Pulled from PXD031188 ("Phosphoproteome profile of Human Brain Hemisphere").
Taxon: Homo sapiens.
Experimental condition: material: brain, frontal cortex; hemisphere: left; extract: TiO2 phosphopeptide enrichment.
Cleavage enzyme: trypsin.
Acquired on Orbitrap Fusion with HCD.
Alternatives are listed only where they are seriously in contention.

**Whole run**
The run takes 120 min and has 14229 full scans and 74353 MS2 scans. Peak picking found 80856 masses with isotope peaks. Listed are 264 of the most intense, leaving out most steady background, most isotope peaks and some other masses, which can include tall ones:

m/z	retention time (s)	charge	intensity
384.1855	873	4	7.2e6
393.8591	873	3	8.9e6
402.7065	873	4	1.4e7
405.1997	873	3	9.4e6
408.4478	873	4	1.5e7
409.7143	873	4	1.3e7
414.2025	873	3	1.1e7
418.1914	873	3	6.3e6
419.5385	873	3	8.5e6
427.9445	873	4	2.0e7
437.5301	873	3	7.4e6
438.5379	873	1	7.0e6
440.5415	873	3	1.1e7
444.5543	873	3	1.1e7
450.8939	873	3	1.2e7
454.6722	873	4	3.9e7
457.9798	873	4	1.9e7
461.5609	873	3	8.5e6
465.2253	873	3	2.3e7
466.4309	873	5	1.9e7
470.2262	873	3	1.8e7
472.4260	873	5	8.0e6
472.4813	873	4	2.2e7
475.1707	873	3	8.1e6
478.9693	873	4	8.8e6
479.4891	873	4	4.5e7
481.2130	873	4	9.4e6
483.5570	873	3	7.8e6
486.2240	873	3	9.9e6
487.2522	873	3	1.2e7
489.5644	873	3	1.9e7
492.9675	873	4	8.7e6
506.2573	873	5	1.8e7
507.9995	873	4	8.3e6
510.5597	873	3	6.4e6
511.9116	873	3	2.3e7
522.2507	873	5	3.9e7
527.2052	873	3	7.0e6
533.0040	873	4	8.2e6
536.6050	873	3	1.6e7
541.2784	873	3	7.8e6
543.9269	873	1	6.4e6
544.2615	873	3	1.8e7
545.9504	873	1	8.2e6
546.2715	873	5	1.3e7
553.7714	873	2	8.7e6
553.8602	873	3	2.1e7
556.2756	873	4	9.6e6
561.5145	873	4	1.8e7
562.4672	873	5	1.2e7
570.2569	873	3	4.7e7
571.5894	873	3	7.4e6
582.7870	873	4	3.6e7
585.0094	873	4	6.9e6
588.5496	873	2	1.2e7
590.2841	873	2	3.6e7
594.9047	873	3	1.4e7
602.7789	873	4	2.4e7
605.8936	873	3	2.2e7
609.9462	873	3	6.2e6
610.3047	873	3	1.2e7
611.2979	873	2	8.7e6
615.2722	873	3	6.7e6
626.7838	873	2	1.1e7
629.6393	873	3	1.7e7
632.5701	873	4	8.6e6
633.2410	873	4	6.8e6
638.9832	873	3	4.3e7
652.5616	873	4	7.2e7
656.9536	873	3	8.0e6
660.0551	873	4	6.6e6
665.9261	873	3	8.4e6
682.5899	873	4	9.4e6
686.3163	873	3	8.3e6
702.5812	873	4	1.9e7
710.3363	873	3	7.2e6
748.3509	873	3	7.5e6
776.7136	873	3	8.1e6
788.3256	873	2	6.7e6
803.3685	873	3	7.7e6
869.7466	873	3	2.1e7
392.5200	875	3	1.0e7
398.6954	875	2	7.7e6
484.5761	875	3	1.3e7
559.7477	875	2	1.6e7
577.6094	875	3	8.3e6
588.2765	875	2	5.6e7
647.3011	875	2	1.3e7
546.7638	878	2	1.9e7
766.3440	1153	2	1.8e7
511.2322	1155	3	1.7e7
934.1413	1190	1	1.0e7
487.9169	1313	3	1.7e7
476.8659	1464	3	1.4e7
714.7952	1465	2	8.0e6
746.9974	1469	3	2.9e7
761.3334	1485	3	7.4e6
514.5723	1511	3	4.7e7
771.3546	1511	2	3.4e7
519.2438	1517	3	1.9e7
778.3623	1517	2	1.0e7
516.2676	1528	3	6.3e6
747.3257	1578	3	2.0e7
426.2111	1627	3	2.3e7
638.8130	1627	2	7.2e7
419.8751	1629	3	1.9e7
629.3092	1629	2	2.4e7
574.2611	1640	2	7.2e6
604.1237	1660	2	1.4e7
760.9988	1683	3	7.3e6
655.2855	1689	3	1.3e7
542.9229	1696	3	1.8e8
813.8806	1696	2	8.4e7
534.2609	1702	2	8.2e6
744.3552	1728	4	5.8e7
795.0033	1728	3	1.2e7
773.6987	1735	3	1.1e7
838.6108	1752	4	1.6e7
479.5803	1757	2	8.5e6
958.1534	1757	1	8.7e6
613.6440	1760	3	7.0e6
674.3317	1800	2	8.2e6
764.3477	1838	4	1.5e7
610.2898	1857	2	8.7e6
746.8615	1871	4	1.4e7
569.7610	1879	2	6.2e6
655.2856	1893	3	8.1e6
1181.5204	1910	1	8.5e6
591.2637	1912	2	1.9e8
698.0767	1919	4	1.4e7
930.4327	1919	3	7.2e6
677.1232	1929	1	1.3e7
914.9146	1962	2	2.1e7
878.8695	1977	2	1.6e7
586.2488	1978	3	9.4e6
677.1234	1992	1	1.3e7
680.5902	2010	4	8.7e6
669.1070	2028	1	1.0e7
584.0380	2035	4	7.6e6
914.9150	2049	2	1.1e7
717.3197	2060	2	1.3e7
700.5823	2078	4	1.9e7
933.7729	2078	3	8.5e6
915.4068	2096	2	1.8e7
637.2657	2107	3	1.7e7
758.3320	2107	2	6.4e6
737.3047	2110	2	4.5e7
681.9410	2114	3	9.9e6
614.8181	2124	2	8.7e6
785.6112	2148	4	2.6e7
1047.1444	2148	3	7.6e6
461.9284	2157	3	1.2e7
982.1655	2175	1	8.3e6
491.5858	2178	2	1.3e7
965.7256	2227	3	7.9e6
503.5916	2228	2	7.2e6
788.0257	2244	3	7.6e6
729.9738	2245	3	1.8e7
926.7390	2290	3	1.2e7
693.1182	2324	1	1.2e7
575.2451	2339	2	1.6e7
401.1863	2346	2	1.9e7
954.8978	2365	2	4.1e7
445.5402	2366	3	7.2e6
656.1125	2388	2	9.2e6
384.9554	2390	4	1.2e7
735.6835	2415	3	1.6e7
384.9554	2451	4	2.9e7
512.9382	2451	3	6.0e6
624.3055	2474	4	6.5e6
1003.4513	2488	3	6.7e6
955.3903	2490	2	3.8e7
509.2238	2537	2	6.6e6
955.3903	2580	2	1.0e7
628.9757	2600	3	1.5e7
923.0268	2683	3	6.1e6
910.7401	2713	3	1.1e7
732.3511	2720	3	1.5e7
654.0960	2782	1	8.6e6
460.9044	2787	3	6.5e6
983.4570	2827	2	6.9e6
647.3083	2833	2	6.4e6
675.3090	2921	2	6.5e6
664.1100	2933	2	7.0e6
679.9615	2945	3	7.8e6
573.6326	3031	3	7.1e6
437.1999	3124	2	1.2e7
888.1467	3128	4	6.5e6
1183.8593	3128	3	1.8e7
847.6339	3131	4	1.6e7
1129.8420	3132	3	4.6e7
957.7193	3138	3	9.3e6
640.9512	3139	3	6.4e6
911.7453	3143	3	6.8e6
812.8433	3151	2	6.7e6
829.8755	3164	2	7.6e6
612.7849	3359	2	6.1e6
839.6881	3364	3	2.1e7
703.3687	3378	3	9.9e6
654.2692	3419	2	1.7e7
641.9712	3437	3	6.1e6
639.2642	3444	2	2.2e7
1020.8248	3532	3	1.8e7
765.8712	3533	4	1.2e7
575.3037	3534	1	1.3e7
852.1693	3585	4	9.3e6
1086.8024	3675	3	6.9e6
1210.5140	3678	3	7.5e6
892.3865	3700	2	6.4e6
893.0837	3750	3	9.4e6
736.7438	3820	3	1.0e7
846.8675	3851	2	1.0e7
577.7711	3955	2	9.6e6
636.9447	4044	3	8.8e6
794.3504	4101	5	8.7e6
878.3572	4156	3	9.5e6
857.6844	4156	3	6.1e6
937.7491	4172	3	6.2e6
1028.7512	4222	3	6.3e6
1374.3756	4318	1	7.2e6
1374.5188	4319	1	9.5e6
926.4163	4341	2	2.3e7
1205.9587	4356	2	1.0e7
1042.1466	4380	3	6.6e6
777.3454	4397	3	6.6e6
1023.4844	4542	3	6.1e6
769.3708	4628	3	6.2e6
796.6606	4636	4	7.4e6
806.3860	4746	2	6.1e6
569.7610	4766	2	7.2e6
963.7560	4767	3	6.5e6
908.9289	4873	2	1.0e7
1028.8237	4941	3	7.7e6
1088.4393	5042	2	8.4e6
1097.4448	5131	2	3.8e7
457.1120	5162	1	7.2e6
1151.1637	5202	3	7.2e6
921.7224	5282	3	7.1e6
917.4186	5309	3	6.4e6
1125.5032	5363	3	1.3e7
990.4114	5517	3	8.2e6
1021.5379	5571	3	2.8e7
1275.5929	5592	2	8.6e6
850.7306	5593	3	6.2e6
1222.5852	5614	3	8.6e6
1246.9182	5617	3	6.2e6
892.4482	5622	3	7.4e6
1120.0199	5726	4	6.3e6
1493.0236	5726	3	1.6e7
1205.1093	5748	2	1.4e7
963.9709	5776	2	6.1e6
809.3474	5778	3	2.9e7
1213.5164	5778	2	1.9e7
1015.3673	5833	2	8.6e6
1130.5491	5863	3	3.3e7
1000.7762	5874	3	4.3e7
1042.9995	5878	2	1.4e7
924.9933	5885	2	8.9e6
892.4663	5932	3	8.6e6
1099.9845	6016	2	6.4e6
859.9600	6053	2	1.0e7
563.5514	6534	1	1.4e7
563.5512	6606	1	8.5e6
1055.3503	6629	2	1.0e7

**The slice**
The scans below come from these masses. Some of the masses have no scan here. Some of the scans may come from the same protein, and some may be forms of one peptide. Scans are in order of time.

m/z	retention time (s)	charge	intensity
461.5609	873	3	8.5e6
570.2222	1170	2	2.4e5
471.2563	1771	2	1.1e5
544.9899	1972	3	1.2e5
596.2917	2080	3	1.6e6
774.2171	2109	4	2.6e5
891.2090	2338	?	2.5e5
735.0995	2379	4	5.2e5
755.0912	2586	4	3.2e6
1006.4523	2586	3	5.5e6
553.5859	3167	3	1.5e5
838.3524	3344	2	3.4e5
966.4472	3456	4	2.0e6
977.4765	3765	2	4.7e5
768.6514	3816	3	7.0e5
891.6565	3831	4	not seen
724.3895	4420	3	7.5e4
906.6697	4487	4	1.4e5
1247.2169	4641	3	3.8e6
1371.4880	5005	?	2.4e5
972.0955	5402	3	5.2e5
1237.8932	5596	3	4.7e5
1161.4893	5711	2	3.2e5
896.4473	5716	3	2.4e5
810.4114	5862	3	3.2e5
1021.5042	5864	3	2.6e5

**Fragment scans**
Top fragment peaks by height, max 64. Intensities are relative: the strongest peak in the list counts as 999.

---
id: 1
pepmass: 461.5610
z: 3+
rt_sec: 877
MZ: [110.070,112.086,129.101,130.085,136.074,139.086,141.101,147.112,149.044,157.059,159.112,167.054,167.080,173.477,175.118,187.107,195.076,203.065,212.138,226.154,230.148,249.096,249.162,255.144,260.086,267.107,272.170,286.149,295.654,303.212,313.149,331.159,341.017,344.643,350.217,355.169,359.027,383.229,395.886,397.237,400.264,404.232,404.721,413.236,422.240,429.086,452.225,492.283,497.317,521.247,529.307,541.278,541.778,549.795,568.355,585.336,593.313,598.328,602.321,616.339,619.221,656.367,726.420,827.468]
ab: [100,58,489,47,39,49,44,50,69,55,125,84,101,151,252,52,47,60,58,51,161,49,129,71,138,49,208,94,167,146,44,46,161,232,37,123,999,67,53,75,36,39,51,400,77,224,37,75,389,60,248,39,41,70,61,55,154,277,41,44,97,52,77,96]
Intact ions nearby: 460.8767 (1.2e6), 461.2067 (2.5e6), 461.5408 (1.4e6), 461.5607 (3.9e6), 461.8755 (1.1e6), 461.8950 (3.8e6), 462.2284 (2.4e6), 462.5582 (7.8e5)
First choice: VSDGVTKS(ph)PEKR
Conf.: probable
Alternative assignments: VSDGVT(ph)KSPEKR, outside chance
The fragments leave the site open.
Protein: Microtubule-associated protein 2 (MAP2, P11137)
Interpreted peaks for the leading candidate:
112.086: imm R-17
159.112: a2
175.118: y1
187.107: b2
260.086: SDG internal
303.212: y2
492.283: y9-98^2+
529.307: y4
549.795: y10-98^2+
593.313: y11-98^2+
598.328: y5-98
726.420: y6-98
827.468: y7-98

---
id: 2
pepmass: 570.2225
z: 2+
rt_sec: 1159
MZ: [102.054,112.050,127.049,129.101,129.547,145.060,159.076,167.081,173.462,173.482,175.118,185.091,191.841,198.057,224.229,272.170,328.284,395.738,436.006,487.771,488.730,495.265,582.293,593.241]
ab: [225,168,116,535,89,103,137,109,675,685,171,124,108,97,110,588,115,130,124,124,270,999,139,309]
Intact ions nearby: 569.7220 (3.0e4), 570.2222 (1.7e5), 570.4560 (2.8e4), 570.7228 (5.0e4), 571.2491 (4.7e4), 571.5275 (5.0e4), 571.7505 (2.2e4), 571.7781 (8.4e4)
First choice: GSETGDPGS(ph)PR
Conf.: probable
Protein: Arf-GAP with GTPase, ANK repeat and PH domain-containing protein 2 (AGAP2, Q99490)
Interpreted peaks:
102.054: imm E
127.049: b2-18
145.060: b2
175.118: y1
272.170: y2
495.265: y5-98
593.241: y5

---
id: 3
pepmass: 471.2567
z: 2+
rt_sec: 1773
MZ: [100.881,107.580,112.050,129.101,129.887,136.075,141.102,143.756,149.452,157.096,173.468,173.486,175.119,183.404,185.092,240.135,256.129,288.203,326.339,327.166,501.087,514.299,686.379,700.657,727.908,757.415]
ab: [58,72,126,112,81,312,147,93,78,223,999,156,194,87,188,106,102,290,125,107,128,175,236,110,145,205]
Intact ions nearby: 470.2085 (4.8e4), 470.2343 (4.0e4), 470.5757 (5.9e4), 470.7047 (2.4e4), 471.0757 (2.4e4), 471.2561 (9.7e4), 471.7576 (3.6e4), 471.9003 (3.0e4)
First choice: SPAATPEIR
Conf.: secure
Protein: Myc box-dependent-interacting protein 1 (BIN1, O00499)
Interpreted peaks:
157.096: a2
175.119: y1
185.092: b2
240.135: PAA internal
256.129: b3
288.203: y2
327.166: b4
514.299: y4
686.379: y6
757.415: y7

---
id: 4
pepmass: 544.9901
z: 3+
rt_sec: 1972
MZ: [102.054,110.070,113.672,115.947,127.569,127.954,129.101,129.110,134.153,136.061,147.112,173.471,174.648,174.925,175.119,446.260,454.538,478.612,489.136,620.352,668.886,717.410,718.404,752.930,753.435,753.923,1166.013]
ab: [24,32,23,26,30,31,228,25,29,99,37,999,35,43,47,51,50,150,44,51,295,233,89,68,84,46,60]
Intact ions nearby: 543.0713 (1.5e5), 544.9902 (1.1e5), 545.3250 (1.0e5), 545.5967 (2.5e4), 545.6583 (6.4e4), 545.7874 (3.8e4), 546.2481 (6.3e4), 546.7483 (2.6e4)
First choice: KAPPSQPPRIISSVR
Conf.: probable
Protein: Contactin-1 (CNTN1, Q12860)
Interpreted peaks:
175.119: y1
446.260: y12^3+
478.612: y13^3+
620.352: y11^2+
668.886: y12^2+
717.410: y13^2+
752.930: y14^2+
753.435: y14^2+ M+1

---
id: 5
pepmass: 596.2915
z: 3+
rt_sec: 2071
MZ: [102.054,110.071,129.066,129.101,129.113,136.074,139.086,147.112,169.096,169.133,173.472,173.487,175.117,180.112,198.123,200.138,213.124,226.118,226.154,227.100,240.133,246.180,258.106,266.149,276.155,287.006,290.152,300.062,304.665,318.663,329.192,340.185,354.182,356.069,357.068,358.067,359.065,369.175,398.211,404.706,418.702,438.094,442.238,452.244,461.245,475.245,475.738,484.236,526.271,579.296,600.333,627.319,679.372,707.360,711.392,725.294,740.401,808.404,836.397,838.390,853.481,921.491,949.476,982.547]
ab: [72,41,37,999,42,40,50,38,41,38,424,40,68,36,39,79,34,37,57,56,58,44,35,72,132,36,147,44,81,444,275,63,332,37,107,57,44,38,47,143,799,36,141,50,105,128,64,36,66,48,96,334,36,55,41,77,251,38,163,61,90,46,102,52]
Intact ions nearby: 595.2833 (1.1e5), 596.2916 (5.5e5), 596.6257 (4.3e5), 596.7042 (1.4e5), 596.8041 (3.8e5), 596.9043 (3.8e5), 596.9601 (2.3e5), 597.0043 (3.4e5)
First choice: ARVDHGAEIITQS(ph)PGR
Conf.: secure
Protein: Microtubule-associated protein 2 (MAP2, P11137)
Interpreted peaks:
102.054: imm E
110.071: imm H
129.066: GA internal
129.113: imm R
175.117: y1
258.106: GAE internal
290.152: b5^2+
318.663: b6^2+
329.192: y3
354.182: b7^2+
398.211: y4-98
418.702: b8^2+
442.238: b4
475.245: b9^2+
526.271: y5-98
579.296: b5
627.319: y6-98
707.360: b7
725.294: y6
740.401: y7-98
808.404: a8
836.397: b8
853.481: y8-98
921.491: a9
949.476: b9

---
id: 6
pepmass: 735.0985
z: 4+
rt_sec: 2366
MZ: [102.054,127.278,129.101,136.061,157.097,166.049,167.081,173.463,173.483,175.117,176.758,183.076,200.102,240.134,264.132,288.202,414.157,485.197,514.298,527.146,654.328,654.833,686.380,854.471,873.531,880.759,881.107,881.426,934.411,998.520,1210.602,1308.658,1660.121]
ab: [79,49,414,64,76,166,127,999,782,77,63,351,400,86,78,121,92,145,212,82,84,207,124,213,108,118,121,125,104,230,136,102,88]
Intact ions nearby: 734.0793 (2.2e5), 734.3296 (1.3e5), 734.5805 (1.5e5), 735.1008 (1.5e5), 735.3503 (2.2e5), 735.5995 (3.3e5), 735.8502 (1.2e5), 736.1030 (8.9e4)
First choice: AQPSDNAPAKGNKS(ph)PSPPDGSPAATPEIR
Conf.: uncertain
Alternative assignments: AQPSDNAPAKGNKSPS(ph)PPDGSPAATPEIR, uncertain; AQPS(ph)DNAPAKGNKSPSPPDGSPAATPEIR, outside chance
The fragments leave the site open.
Protein: Myc box-dependent-interacting protein 1 (BIN1, O00499)
Interpreted peaks for the leading candidate:
102.054: imm E
175.117: y1
183.076: b2-17
200.102: b2
240.134: APA internal
288.202: y2
414.157: PSDN internal
485.197: PSDNA internal
514.298: y4
654.328: y13^2+
686.380: y6
854.471: y8
998.520: y10
1210.602: y12

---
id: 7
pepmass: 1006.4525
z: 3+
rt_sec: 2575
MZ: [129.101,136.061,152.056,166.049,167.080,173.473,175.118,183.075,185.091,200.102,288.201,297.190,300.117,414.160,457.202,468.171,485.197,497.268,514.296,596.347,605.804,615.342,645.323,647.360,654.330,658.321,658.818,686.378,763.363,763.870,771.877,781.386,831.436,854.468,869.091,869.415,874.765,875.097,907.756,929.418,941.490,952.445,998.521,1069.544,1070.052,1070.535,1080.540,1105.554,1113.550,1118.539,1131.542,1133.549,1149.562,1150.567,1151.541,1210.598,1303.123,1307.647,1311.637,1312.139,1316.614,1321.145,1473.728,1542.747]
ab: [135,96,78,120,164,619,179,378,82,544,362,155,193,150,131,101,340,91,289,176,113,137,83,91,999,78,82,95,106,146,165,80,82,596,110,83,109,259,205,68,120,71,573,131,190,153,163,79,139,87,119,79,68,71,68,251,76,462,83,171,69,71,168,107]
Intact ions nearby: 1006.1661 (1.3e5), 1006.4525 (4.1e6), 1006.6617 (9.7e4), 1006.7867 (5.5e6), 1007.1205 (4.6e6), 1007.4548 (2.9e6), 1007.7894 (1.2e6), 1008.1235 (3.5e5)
Compared with scan 3, the neutral mass is about 2075.84 Da heavier. The peaks in common include scan 3's y1, y2, y4 and y6.
First choice: AQPSDNAPAKGNKS(ph)PS(ph)PPDGSPAATPEIR
Conf.: secure
Protein: Myc box-dependent-interacting protein 1 (BIN1, O00499)
Interpreted peaks:
167.080: PS-18 internal
175.118: y1
183.075: b2-17
185.091: PS internal
200.102: b2
288.201: y2
297.190: PAK internal
300.117: PSD internal
414.160: PSDN internal
485.197: PSDNA internal
497.268: y4-17
514.296: y4
596.347: PAKGNK internal
605.804: y12^2+
615.342: y5
645.323: y13-18^2+
654.330: y13^2+
686.378: y6
854.468: y8
998.521: y10
1113.550: y11
1118.539: y22-98^2+
1151.541: b12
1210.598: y12
1307.647: y13
1473.728: y15-98

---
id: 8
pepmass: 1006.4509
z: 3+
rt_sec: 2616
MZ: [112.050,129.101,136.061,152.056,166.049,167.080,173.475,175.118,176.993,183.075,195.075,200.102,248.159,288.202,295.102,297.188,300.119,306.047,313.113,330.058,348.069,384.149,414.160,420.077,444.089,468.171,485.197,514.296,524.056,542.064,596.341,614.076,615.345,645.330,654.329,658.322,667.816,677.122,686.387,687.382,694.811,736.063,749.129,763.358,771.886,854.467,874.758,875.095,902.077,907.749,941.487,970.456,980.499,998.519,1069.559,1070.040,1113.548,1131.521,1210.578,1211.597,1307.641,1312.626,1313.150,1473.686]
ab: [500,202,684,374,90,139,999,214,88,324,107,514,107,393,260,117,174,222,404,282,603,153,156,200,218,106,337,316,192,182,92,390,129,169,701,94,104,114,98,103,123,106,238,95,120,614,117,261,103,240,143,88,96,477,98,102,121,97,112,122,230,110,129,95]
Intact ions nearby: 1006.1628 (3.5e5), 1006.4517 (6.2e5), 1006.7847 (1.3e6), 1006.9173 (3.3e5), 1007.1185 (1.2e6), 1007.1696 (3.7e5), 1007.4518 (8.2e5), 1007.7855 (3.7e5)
Same precursor as scan 7. Recurring here: scan 7's y2, y4, y5, y8, y10, y11, y13 and y13^2+.
First choice: AQPSDNAPAKGNKS(ph)PS(ph)PPDGSPAATPEIR
Conf.: favoured
Alternative assignments: AQPS(ph)DNAPAKGNKS(ph)PSPPDGSPAATPEIR, outside chance
The fragments leave the site open.
Protein: Myc box-dependent-interacting protein 1 (BIN1, O00499)
Interpreted peaks for the leading candidate:
175.118: y1
183.075: b2-17
200.102: b2
288.202: y2
297.188: PAK internal
300.119: PSD internal
414.160: PSDN internal
485.197: PSDNA internal
514.296: y4
615.345: y5
645.330: y13-18^2+
654.329: y13^2+
854.467: y8
998.519: y10
1113.548: y11
1307.641: y13

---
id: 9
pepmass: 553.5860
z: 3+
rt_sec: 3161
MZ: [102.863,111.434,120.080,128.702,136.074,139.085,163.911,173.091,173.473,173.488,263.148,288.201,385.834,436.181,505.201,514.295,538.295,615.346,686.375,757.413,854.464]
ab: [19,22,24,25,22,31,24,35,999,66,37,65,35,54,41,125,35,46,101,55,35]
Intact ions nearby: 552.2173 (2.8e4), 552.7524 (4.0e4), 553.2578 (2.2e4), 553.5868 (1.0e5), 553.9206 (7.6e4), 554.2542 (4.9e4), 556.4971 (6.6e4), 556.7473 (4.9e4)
First choice: SPS(ph)PPDGSPAATPEIR
Conf.: outside chance
Alternative assignments: SPSPPDGS(ph)PAATPEIR, outside chance; S(ph)PSPPDGSPAATPEIR, outside chance
The fragments leave the site open.
Protein: Myc box-dependent-interacting protein 1 (BIN1, O00499)
Interpreted peaks for the leading candidate:
288.201: y2
514.295: y4
615.346: y5
686.375: y6
757.413: y7
854.464: y8

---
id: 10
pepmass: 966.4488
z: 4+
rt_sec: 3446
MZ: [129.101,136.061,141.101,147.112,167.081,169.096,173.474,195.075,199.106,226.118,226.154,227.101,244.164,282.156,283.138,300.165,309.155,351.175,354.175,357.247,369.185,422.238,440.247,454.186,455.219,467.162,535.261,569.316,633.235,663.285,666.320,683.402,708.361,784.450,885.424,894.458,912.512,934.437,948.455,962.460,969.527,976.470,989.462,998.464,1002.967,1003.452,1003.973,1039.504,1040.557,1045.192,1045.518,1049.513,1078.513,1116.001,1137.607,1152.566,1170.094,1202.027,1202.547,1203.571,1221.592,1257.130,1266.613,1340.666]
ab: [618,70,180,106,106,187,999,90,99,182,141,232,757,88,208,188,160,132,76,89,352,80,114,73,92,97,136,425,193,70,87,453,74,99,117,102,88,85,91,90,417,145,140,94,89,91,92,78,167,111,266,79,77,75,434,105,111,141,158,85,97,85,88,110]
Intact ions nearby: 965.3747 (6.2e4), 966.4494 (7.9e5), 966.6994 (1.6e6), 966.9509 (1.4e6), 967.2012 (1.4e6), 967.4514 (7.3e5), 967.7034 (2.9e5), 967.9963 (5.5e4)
First choice: GNKS(ph)PS(ph)PPDGSPAATPEIRVN(deam)HEPEPAGGATPGATLPK
Conf.: probable
Protein: Myc box-dependent-interacting protein 1 (BIN1, O00499)
Interpreted peaks:
129.101: y1-18
141.101: PA-28 internal
147.112: y1
169.096: PA internal
199.106: TP internal
226.118: PAG internal
226.154: y2-18
227.101: PE internal
244.164: y2
282.156: b3-18
283.138: b3-17
300.165: b3
354.175: PAGGA internal
357.247: y3
369.185: b4-98
440.247: PGATL internal
455.219: PAGGAT internal
467.162: b4
569.316: y13^2+
633.235: b6-98
663.285: b14-98^2+
683.402: y7
784.450: y8
912.512: y10
969.527: y11
1040.557: y12
1137.607: y13
1170.094: y23^2+

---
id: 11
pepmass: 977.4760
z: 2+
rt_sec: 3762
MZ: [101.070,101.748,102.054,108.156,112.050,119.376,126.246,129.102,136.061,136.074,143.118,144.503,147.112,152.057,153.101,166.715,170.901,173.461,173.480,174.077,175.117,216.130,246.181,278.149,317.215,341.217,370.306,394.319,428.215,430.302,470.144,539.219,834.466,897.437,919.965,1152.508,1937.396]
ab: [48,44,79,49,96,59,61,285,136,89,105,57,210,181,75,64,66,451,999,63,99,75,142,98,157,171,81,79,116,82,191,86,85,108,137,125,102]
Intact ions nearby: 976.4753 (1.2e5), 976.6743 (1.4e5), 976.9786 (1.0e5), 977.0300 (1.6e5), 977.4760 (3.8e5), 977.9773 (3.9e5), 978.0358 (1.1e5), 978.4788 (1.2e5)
First choice: KETS(ph)PESSLIQDEIAVK
Conf.: uncertain
Alternative assignments: KETSPESS(ph)LIQDEIAVK, outside chance; KETSPES(ph)SLIQDEIAVK, outside chance; KET(ph)SPESSLIQDEIAVK, outside chance
The fragments leave the site open.
Protein: Microtubule-associated protein 2 (MAP2, P11137)
Interpreted peaks for the leading candidate:
101.070: imm Q
102.054: imm E
129.102: y1-18
147.112: y1
246.181: y2
317.215: y3
428.215: b4-98
430.302: y4
1152.508: b10

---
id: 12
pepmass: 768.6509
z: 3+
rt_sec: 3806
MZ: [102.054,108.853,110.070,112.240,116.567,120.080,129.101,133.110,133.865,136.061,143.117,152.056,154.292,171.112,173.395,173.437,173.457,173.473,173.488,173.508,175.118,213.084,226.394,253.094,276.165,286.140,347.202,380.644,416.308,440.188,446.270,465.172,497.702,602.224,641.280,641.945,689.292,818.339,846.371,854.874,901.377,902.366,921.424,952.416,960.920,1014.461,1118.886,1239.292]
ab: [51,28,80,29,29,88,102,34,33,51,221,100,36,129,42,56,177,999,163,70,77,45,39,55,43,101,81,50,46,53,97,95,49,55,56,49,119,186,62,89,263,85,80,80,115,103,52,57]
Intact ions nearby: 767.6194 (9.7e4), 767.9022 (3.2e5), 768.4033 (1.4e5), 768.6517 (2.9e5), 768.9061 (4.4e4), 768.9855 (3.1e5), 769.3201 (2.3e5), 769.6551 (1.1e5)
First choice: VADPDHDHTGFLT(ph)EY(ph)VATR
Conf.: secure
Protein: Mitogen-activated protein kinase 1 (MAPK1, P28482)
Interpreted peaks:
102.054: imm E
110.070: imm H
120.080: imm F
143.117: a2
171.112: b2
175.118: y1
276.165: y2
286.140: b3
347.202: y3
446.270: y4
465.172: DPDH internal
602.224: PDHDH internal
689.292: y5
818.339: y6
854.874: y14-98^2+
901.377: y7-98
960.920: y16-98^2+
1014.461: y8-98

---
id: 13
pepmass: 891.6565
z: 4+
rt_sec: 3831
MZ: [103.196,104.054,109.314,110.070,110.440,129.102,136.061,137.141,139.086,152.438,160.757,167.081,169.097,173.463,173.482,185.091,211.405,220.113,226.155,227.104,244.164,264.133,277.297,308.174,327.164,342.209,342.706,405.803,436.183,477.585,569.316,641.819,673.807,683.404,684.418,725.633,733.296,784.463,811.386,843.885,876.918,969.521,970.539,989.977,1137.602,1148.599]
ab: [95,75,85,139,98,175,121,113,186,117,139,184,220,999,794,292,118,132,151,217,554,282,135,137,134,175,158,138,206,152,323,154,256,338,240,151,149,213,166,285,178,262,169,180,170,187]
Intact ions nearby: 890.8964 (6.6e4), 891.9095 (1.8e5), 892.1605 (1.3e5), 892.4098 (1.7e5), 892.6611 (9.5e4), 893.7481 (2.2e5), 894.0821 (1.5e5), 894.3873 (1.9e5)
First choice: SPSPPDGS(ph)PAAT(ph)PEIRVN(deam)HEPEPAGGATPGATLPK
Conf.: uncertain
Protein: Myc box-dependent-interacting protein 1 (BIN1, O00499), if the peptide is right
Interpreted peaks:
110.070: imm H
129.102: y1-18
167.081: b2-18
185.091: b2
226.155: y2-18
244.164: y2
327.164: GATP internal
342.209: y7^2+
569.316: y13^2+
683.404: y7
784.463: y8
969.521: y11

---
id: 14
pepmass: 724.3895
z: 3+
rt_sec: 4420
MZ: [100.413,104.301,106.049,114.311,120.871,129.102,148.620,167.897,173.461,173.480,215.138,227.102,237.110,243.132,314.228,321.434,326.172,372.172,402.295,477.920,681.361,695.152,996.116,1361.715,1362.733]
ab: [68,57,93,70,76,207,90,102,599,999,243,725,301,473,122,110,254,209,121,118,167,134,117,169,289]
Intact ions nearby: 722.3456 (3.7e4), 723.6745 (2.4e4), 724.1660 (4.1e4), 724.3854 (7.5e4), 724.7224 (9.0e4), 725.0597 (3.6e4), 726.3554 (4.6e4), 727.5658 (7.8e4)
First choice: LEEVNLNNIRN(deam)IPIPT(ph)LK
Conf.: outside chance
Alternative assignments: LEEVNLN(deam)NIRNIPIPT(ph)LK, outside chance; LEEVNLNN(deam)IRNIPIPT(ph)LK, outside chance; LEEVN(deam)LNNIRNIPIPT(ph)LK, outside chance
Protein: Tropomodulin-1 (TMOD1, P28289), if the peptide is right
Interpreted peaks for the leading candidate:
129.102: y1-18
215.138: a2
243.132: b2
326.172: y5^2+
372.172: b3

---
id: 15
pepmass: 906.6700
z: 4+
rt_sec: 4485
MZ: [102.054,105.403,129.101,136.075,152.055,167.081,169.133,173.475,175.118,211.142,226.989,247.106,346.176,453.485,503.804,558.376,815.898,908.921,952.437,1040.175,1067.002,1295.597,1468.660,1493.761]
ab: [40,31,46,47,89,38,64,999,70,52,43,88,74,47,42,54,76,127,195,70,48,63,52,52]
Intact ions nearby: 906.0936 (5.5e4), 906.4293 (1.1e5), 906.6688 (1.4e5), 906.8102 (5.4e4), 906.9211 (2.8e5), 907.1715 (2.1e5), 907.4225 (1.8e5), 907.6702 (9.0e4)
First choice: YTVPLPS(ph)PVQDSENLSGESGTFYEGTDDKVRR
Conf.: uncertain
Alternative assignments: YT(ph)VPLPSPVQDSENLSGESGTFYEGTDDKVRR, outside chance; YTVPLPSPVQDS(ph)ENLSGESGTFYEGTDDKVRR, outside chance
The fragments leave the site open.
Protein: Microtubule-associated protein 2 (MAP2, P11137), if the peptide is right
Interpreted peaks for the leading candidate:
102.054: imm E
136.075: imm Y
175.118: y1
247.106: b2-18
346.176: b3-18
558.376: y4
815.898: y14^2+
908.921: y16^2+
952.437: y17^2+
1295.597: y23^2+

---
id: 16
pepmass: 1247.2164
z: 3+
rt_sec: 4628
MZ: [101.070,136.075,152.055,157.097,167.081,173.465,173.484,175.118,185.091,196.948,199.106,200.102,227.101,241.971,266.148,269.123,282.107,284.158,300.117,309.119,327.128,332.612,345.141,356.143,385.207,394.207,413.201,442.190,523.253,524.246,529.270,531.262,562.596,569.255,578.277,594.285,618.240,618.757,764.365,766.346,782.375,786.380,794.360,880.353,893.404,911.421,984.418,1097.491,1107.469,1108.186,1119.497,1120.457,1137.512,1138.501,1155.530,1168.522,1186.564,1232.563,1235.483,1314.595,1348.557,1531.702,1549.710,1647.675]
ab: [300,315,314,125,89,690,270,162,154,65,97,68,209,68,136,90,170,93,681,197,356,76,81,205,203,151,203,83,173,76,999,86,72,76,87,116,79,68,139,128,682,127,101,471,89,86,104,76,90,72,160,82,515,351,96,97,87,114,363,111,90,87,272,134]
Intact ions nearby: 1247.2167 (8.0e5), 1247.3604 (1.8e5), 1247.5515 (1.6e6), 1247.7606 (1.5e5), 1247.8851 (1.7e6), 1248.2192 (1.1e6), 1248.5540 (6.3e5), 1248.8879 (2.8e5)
First choice: ESQPSPPAQEAGYSTLAQSYPSDLPEEPSS(ph)PQER
Conf.: favoured
Alternative assignments: ESQPSPPAQEAGYSTLAQSYPSDLPEEPS(ph)SPQER, outside chance
The fragments leave the site open.
Protein: Microtubule-associated protein 2 (MAP2, P11137)
Interpreted peaks for the leading candidate:
101.070: imm Q
136.075: imm Y
175.118: y1
266.148: PPA internal
282.107: PSD-18 internal
300.117: PSD internal
327.128: b3-18
345.141: b3
356.143: PEE internal
394.207: PPAQ internal
413.201: PSDL internal
442.190: b4
529.270: y4
569.255: y10-98^2+
594.285: PPAQEA internal
618.240: y10^2+
782.375: y7-98
794.360: b8
880.353: y7
911.421: y8-98
1137.512: y10-98
1235.483: y10
1348.557: y11
1549.710: y14-98
1647.675: y14

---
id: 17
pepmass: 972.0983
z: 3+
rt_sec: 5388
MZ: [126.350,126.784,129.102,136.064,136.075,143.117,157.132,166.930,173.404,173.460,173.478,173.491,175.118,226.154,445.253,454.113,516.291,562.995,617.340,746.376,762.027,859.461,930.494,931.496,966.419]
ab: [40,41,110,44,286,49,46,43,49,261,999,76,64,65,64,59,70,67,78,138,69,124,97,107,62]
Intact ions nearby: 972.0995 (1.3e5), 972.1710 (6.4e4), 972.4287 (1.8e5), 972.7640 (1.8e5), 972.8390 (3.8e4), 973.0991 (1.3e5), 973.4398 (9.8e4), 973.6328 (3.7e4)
First choice: GLYNS(ph)TDS(ph)LDSNKAMNLALETAAAQR
Conf.: outside chance
Alternative assignments: GLYNS(ph)TDSLDS(ph)NKAMNLALETAAAQR, outside chance; GLYNSTDS(ph)LDS(ph)NKAMNLALETAAAQR, outside chance; GLYNS(ph)T(ph)DSLDSNKAMNLALETAAAQR, outside chance
The fragments leave the site open.
Protein: Disks large-associated protein 2 (DLGAP2, Q9P1A6), if the peptide is right
Interpreted peaks for the leading candidate:
136.075: imm Y
143.117: a2
175.118: y1
445.253: y4
516.291: y5
617.340: y6
746.376: y7
859.461: y8
930.494: y9
931.496: y9 M+1
966.419: p-17^3+

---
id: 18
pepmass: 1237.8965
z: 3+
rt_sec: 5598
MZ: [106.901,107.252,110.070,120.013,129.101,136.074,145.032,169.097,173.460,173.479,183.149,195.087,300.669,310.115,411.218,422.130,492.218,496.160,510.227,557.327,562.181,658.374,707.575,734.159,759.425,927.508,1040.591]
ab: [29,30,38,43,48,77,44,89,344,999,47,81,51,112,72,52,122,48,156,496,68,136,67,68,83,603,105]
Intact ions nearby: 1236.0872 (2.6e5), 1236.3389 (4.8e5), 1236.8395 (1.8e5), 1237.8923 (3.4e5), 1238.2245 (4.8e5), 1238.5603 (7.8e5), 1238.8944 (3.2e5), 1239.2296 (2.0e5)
First choice: GHDLSPLAS(ph)DILTNTSGSMDEGDDYLPATTPALEK
Conf.: outside chance
Alternative assignments: GHDLSPLASDILTNTS(ph)GSMDEGDDYLPATTPALEK, outside chance; GHDLSPLASDILTNTSGS(ph)MDEGDDYLPATTPALEK, outside chance; GHDLSPLASDILT(ph)NTSGSMDEGDDYLPATTPALEK, outside chance
The fragments leave the site open.
Protein: Microtubule-associated protein 2 (MAP2, P11137), if the peptide is right
Interpreted peaks for the leading candidate:
110.070: imm H
129.101: y1-18
136.074: imm Y
169.097: PA internal
195.087: b2
310.115: b3
492.218: b5-18
510.227: b5
557.327: y5
658.374: y6
759.425: y7
927.508: y9
1040.591: y10

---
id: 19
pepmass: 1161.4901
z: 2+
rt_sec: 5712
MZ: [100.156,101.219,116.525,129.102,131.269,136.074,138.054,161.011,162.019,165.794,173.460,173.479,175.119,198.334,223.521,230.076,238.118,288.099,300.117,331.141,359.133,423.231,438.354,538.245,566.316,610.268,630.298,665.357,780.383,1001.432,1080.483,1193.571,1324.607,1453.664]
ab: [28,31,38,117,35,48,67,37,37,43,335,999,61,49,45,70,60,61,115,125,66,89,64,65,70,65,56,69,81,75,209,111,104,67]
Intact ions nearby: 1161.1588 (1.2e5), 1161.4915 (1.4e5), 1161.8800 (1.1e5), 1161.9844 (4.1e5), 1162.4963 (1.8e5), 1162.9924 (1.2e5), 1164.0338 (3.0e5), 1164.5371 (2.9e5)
First choice: SMS(ph)APSDLEMIGNEDLEFTR
Conf.: uncertain
Alternative assignments: S(ph)MSAPSDLEMIGNEDLEFTR, outside chance; SMSAPS(ph)DLEMIGNEDLEFTR, outside chance
The fragments leave the site open.
Protein: Probable E3 ubiquitin-protein ligase HECTD4 (HECTD4, Q9Y4D8)
Interpreted peaks for the leading candidate:
175.119: y1
288.099: b3-98
300.117: PSD internal
359.133: b4-98
423.231: y3
665.357: y5
780.383: y6
1080.483: y9
1193.571: y10
1324.607: y11
1453.664: y12

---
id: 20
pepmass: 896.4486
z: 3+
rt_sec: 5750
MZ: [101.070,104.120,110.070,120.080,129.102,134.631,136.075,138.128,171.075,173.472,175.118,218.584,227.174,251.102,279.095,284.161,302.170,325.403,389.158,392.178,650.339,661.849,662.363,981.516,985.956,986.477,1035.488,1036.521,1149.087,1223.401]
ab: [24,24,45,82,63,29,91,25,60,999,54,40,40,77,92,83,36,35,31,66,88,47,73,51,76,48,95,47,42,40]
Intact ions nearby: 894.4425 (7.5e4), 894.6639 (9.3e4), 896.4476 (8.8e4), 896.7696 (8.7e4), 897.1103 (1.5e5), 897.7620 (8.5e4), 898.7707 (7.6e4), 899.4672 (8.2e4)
First choice: DYLLLVMEGTDDGRLLEYDTVTR
Conf.: probable
Protein: Adipocyte plasma membrane-associated protein (APMAP, Q9HDC9)
Interpreted peaks:
136.075: imm Y
175.118: y1
251.102: a2
279.095: b2
284.161: TVT-18 internal
302.170: TVT internal
392.178: b3
661.849: y11^2+
985.956: y17^2+
1035.488: y18^2+

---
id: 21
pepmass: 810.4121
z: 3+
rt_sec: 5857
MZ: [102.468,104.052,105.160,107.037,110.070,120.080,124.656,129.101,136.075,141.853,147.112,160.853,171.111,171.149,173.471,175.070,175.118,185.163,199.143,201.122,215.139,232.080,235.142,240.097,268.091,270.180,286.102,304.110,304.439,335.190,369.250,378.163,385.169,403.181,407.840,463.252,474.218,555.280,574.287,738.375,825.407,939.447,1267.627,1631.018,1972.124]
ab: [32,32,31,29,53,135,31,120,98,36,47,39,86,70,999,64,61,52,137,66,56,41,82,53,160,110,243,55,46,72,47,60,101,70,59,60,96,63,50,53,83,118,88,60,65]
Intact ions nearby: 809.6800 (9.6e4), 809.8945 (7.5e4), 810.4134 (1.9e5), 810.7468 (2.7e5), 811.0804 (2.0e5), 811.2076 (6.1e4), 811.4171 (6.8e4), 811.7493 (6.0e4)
First choice: DSTVAVVVYDITNLNSFQQTSK
Conf.: probable
Protein: Ras-related protein Rab-6B (RAB6B, Q9NRW1)
Interpreted peaks:
120.080: imm F
129.101: y1-18
136.075: imm Y
147.112: y1
175.070: a2
270.180: VAV internal
286.102: b3-18
304.110: b3
335.190: y3
369.250: VAVV internal
378.163: VYD internal
385.169: b4-18
403.181: b4
463.252: y4
474.218: b5
555.280: b6-18
574.287: y5-17
738.375: y6
825.407: y7
939.447: y8
1267.627: y11

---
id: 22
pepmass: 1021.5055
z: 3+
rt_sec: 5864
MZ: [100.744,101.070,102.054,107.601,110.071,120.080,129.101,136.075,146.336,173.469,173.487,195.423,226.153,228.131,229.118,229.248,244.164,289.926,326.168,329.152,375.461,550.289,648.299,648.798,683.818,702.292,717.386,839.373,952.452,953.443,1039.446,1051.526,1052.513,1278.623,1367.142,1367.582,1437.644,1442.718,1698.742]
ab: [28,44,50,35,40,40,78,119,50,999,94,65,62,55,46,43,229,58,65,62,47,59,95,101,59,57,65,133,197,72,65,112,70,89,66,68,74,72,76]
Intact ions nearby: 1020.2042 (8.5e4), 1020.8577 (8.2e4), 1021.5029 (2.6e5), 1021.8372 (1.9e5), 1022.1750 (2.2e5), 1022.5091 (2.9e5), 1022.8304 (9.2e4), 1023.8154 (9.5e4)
First choice: ADIIHACDIVEDAAIAYGYNNIQMTLPK
Conf.: probable
Protein: Phenylalanine--tRNA ligase beta subunit (FARSB, Q9NSD9)
Interpreted peaks:
101.070: imm Q
102.054: imm E
110.071: imm H
129.101: y1-18
136.075: imm Y
226.153: y2-18
244.164: y2
550.289: b5
648.299: b12^2+
648.798: b12^2+ M+1
683.818: b13^2+
717.386: y6
839.373: b8
952.452: b9
1051.526: b10
1437.644: b14

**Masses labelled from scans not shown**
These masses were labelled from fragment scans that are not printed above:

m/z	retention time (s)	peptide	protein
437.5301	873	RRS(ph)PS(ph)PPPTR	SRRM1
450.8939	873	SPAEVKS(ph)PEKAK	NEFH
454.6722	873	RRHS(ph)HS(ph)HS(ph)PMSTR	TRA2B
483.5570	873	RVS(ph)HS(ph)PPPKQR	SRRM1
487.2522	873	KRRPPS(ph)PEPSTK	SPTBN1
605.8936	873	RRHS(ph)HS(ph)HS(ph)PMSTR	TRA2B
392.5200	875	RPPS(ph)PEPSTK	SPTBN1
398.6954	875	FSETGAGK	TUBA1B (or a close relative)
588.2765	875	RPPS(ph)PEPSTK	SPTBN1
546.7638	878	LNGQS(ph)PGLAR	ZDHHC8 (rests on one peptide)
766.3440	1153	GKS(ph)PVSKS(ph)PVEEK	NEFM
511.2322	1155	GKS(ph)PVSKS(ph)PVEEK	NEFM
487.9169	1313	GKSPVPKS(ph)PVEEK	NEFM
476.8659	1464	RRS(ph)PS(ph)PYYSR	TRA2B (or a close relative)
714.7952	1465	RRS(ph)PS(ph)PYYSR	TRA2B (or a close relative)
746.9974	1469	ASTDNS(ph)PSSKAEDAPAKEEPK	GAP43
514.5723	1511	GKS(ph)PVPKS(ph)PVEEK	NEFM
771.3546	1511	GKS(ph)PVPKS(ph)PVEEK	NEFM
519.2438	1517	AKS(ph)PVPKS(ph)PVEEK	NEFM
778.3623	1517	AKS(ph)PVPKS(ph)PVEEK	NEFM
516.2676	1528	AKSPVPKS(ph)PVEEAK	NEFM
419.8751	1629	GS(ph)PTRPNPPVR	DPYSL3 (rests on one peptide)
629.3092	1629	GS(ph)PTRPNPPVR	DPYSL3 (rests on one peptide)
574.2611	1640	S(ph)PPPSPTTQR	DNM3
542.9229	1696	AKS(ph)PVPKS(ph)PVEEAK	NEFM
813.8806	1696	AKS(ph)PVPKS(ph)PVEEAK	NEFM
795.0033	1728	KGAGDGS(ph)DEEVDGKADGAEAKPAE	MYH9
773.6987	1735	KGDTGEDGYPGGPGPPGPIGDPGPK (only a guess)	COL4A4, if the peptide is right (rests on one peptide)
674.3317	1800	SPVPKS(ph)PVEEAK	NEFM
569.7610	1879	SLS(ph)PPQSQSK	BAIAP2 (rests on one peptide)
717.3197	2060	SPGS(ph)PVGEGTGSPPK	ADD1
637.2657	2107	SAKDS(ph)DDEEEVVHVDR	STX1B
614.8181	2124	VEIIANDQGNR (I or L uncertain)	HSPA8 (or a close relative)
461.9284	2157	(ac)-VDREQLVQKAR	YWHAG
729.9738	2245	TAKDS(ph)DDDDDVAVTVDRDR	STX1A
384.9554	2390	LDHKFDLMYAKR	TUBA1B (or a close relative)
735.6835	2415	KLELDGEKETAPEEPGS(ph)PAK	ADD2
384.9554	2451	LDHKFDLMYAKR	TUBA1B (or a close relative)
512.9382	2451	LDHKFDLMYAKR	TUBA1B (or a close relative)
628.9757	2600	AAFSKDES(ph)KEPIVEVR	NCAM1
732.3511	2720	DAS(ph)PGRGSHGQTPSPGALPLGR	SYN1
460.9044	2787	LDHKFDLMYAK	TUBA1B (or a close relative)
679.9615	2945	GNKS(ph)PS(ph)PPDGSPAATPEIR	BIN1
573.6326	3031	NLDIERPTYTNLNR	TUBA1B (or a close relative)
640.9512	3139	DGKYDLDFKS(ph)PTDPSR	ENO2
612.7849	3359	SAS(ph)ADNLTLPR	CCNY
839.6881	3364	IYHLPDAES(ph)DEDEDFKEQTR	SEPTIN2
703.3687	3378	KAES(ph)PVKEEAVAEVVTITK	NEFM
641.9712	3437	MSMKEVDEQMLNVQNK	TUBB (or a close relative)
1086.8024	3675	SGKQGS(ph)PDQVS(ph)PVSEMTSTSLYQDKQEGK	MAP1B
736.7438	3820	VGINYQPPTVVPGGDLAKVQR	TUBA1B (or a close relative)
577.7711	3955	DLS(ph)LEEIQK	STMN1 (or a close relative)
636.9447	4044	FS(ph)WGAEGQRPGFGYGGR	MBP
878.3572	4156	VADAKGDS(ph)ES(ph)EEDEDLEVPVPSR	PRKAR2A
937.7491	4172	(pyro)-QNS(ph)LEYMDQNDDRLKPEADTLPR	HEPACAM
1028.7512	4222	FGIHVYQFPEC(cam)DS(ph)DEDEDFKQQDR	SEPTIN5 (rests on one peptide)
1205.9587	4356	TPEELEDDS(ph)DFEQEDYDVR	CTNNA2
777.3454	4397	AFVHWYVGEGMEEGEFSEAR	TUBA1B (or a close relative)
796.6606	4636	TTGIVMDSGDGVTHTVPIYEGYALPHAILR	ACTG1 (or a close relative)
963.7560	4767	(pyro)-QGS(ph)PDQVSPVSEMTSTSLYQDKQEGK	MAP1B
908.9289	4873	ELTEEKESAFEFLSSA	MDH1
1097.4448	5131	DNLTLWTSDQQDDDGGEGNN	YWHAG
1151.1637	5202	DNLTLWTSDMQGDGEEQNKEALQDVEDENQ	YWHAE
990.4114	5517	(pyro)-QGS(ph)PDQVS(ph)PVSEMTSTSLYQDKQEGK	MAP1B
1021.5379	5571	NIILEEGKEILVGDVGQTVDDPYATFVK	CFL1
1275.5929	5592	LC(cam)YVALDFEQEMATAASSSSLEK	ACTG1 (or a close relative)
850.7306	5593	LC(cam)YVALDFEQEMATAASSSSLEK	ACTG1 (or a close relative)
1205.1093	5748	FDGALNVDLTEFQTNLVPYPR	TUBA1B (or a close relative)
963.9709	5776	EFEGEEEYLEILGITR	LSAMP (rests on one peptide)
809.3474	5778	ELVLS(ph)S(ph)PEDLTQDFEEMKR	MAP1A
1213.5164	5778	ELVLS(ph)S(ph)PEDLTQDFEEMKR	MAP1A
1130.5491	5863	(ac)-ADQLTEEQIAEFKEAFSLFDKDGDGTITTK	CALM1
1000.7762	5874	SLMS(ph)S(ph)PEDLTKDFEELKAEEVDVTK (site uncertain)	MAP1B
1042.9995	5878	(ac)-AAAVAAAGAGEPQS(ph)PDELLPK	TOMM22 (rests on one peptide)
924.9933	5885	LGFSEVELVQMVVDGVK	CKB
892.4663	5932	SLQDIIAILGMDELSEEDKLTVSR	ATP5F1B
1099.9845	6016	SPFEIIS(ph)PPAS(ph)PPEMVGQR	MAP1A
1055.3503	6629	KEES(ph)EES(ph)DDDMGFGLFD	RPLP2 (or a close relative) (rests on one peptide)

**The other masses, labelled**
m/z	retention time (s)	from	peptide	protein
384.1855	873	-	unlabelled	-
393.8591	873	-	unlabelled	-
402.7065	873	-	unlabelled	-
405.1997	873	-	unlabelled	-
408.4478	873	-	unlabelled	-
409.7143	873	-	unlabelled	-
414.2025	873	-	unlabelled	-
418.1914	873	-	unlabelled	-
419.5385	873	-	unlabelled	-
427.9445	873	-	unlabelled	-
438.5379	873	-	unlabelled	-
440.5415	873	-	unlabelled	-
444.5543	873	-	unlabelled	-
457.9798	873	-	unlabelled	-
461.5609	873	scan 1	VSDGVTKS(ph)PEKR (site uncertain)	MAP2
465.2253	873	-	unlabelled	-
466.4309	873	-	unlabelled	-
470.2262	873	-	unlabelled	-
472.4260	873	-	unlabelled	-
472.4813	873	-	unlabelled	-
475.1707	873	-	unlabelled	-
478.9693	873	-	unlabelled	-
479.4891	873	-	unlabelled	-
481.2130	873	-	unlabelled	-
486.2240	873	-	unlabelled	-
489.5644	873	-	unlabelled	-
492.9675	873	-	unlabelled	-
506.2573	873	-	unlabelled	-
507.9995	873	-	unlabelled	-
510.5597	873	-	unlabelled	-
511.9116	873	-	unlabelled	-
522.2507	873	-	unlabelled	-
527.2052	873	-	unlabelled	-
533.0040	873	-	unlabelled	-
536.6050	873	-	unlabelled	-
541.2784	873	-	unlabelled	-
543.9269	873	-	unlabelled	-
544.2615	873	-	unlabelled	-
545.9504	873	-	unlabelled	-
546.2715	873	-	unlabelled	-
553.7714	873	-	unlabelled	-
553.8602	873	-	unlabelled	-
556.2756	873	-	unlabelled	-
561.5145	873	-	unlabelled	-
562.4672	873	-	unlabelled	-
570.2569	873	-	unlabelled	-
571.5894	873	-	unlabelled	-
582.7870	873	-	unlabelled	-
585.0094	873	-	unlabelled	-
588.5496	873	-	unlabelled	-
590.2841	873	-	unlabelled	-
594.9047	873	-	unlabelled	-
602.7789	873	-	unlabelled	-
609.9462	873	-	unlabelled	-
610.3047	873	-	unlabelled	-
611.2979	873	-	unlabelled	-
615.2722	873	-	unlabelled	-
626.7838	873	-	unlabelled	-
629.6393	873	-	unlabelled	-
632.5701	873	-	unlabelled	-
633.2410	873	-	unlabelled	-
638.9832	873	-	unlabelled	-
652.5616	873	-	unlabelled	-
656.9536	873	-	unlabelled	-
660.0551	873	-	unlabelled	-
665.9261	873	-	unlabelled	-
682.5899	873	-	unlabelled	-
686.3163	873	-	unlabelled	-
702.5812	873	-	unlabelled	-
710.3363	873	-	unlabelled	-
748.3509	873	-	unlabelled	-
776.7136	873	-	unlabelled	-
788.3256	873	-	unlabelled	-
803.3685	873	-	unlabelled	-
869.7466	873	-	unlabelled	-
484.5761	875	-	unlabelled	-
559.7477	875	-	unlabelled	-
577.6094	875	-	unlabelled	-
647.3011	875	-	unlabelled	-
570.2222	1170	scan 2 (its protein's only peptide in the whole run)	GSETGDPGS(ph)PR	AGAP2 (rests on one peptide)
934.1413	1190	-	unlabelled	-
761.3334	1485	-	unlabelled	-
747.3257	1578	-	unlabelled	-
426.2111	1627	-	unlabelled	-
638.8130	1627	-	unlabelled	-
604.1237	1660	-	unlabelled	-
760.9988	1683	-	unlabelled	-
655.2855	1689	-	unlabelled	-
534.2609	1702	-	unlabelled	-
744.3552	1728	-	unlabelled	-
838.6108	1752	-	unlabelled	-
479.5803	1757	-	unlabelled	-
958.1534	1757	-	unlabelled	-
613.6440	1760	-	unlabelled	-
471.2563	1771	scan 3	SPAATPEIR	BIN1
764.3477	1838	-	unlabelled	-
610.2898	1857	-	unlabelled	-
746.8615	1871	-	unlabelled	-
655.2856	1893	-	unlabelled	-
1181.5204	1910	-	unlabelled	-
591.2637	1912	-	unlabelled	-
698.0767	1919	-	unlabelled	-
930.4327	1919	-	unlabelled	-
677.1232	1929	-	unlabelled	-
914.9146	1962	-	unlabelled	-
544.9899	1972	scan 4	KAPPSQPPRIISSVR	CNTN1
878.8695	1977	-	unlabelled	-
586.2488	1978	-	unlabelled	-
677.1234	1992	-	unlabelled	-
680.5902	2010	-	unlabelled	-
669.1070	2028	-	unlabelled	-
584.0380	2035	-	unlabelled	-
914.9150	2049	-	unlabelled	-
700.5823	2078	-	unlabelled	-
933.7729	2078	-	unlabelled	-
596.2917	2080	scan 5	ARVDHGAEIITQS(ph)PGR	MAP2
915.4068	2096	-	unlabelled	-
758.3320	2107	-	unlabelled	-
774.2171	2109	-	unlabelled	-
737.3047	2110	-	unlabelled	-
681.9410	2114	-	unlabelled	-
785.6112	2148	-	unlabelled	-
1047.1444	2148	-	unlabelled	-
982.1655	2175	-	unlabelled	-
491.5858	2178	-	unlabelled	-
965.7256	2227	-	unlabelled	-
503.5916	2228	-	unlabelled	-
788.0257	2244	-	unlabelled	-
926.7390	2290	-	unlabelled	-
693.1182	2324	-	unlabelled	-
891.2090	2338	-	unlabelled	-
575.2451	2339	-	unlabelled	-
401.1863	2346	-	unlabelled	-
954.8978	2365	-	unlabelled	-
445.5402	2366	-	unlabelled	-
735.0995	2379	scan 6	AQPSDNAPAKGNKS(ph)PSPPDGSPAATPEIR (site uncertain)	BIN1
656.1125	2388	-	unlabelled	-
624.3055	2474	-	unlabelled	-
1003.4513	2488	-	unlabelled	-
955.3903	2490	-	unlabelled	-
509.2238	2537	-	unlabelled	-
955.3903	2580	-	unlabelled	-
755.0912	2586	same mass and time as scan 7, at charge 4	AQPSDNAPAKGNKS(ph)PS(ph)PPDGSPAATPEIR	BIN1
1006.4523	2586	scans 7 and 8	AQPSDNAPAKGNKS(ph)PS(ph)PPDGSPAATPEIR	BIN1
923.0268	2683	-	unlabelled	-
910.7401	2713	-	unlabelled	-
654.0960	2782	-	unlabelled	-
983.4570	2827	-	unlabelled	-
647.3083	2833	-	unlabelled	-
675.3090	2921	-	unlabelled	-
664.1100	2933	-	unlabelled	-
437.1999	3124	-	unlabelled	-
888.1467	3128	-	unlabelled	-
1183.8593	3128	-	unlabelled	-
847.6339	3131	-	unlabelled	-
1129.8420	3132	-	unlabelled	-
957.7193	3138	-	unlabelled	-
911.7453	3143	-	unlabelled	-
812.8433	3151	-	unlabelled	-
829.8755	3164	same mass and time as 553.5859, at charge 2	SPS(ph)PPDGSPAATPEIR (site uncertain)	BIN1
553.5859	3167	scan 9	SPS(ph)PPDGSPAATPEIR (site uncertain)	BIN1
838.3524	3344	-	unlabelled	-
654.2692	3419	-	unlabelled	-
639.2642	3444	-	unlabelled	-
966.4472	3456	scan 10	GNKS(ph)PS(ph)PPDGSPAATPEIRVN(deam)HEPEPAGGATPGATLPK	BIN1
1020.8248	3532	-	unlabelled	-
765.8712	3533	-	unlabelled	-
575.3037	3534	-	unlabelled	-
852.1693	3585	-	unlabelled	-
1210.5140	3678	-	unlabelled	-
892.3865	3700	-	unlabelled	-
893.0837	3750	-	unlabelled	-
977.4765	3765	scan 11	KETS(ph)PESSLIQDEIAVK (site uncertain)	MAP2
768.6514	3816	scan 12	VADPDHDHTGFLT(ph)EY(ph)VATR	MAPK1
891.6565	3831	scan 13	SPSPPDGS(ph)PAAT(ph)PEIRVN(deam)HEPEPAGGATPGATLPK (only a guess)	BIN1, if the peptide is right
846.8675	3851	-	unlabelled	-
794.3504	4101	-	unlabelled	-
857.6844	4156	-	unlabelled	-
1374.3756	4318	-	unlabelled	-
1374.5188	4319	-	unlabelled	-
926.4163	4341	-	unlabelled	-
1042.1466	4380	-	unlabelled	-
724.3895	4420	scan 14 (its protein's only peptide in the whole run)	LEEVNLNNIRN(deam)IPIPT(ph)LK (only a guess)	TMOD1, if the peptide is right (rests on one peptide)
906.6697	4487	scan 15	YTVPLPS(ph)PVQDSENLSGESGTFYEGTDDKVRR (only a guess)	MAP2, if the peptide is right
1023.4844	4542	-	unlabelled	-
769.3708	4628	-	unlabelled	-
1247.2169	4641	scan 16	ESQPSPPAQEAGYSTLAQSYPSDLPEEPSS(ph)PQER (site uncertain)	MAP2
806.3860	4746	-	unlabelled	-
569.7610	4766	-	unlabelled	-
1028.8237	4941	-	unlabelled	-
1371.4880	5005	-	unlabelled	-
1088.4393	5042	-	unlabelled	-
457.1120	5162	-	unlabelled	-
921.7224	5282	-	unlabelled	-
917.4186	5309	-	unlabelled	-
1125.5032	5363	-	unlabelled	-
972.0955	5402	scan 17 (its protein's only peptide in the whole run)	GLYNS(ph)TDS(ph)LDSNKAMNLALETAAAQR (only a guess)	DLGAP2, if the peptide is right (rests on one peptide)
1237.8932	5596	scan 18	GHDLSPLAS(ph)DILTNTSGSMDEGDDYLPATTPALEK (only a guess)	MAP2, if the peptide is right
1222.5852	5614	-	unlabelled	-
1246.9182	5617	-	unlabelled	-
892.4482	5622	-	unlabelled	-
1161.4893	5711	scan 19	SMS(ph)APSDLEMIGNEDLEFTR (site uncertain)	HECTD4
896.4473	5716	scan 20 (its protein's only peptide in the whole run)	DYLLLVMEGTDDGRLLEYDTVTR	APMAP (rests on one peptide)
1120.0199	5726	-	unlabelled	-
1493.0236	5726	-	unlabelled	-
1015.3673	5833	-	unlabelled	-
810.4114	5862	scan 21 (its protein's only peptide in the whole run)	DSTVAVVVYDITNLNSFQQTSK	RAB6B (rests on one peptide)
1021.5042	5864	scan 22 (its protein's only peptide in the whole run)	ADIIHACDIVEDAAIAYGYNNIQMTLPK	FARSB (rests on one peptide)
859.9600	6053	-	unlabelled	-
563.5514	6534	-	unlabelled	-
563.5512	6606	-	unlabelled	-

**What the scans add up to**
- Scans 1, 5, 11 and 16: 4 peptides of Microtubule-associated protein 2 (MAP2, P11137). These scans cover residues 625-658, 1152-1168, 1527-1538 and 1770-1785 of its 1827 residues. Scans 15 and 18 may belong here too.
- Scans 3, 6, 7, 8, 9 and 10: 4 peptides of Myc box-dependent-interacting protein 1 (BIN1, O00499). These scans cover residues 283-330 of its 593 residues. Scan 13 may belong here too.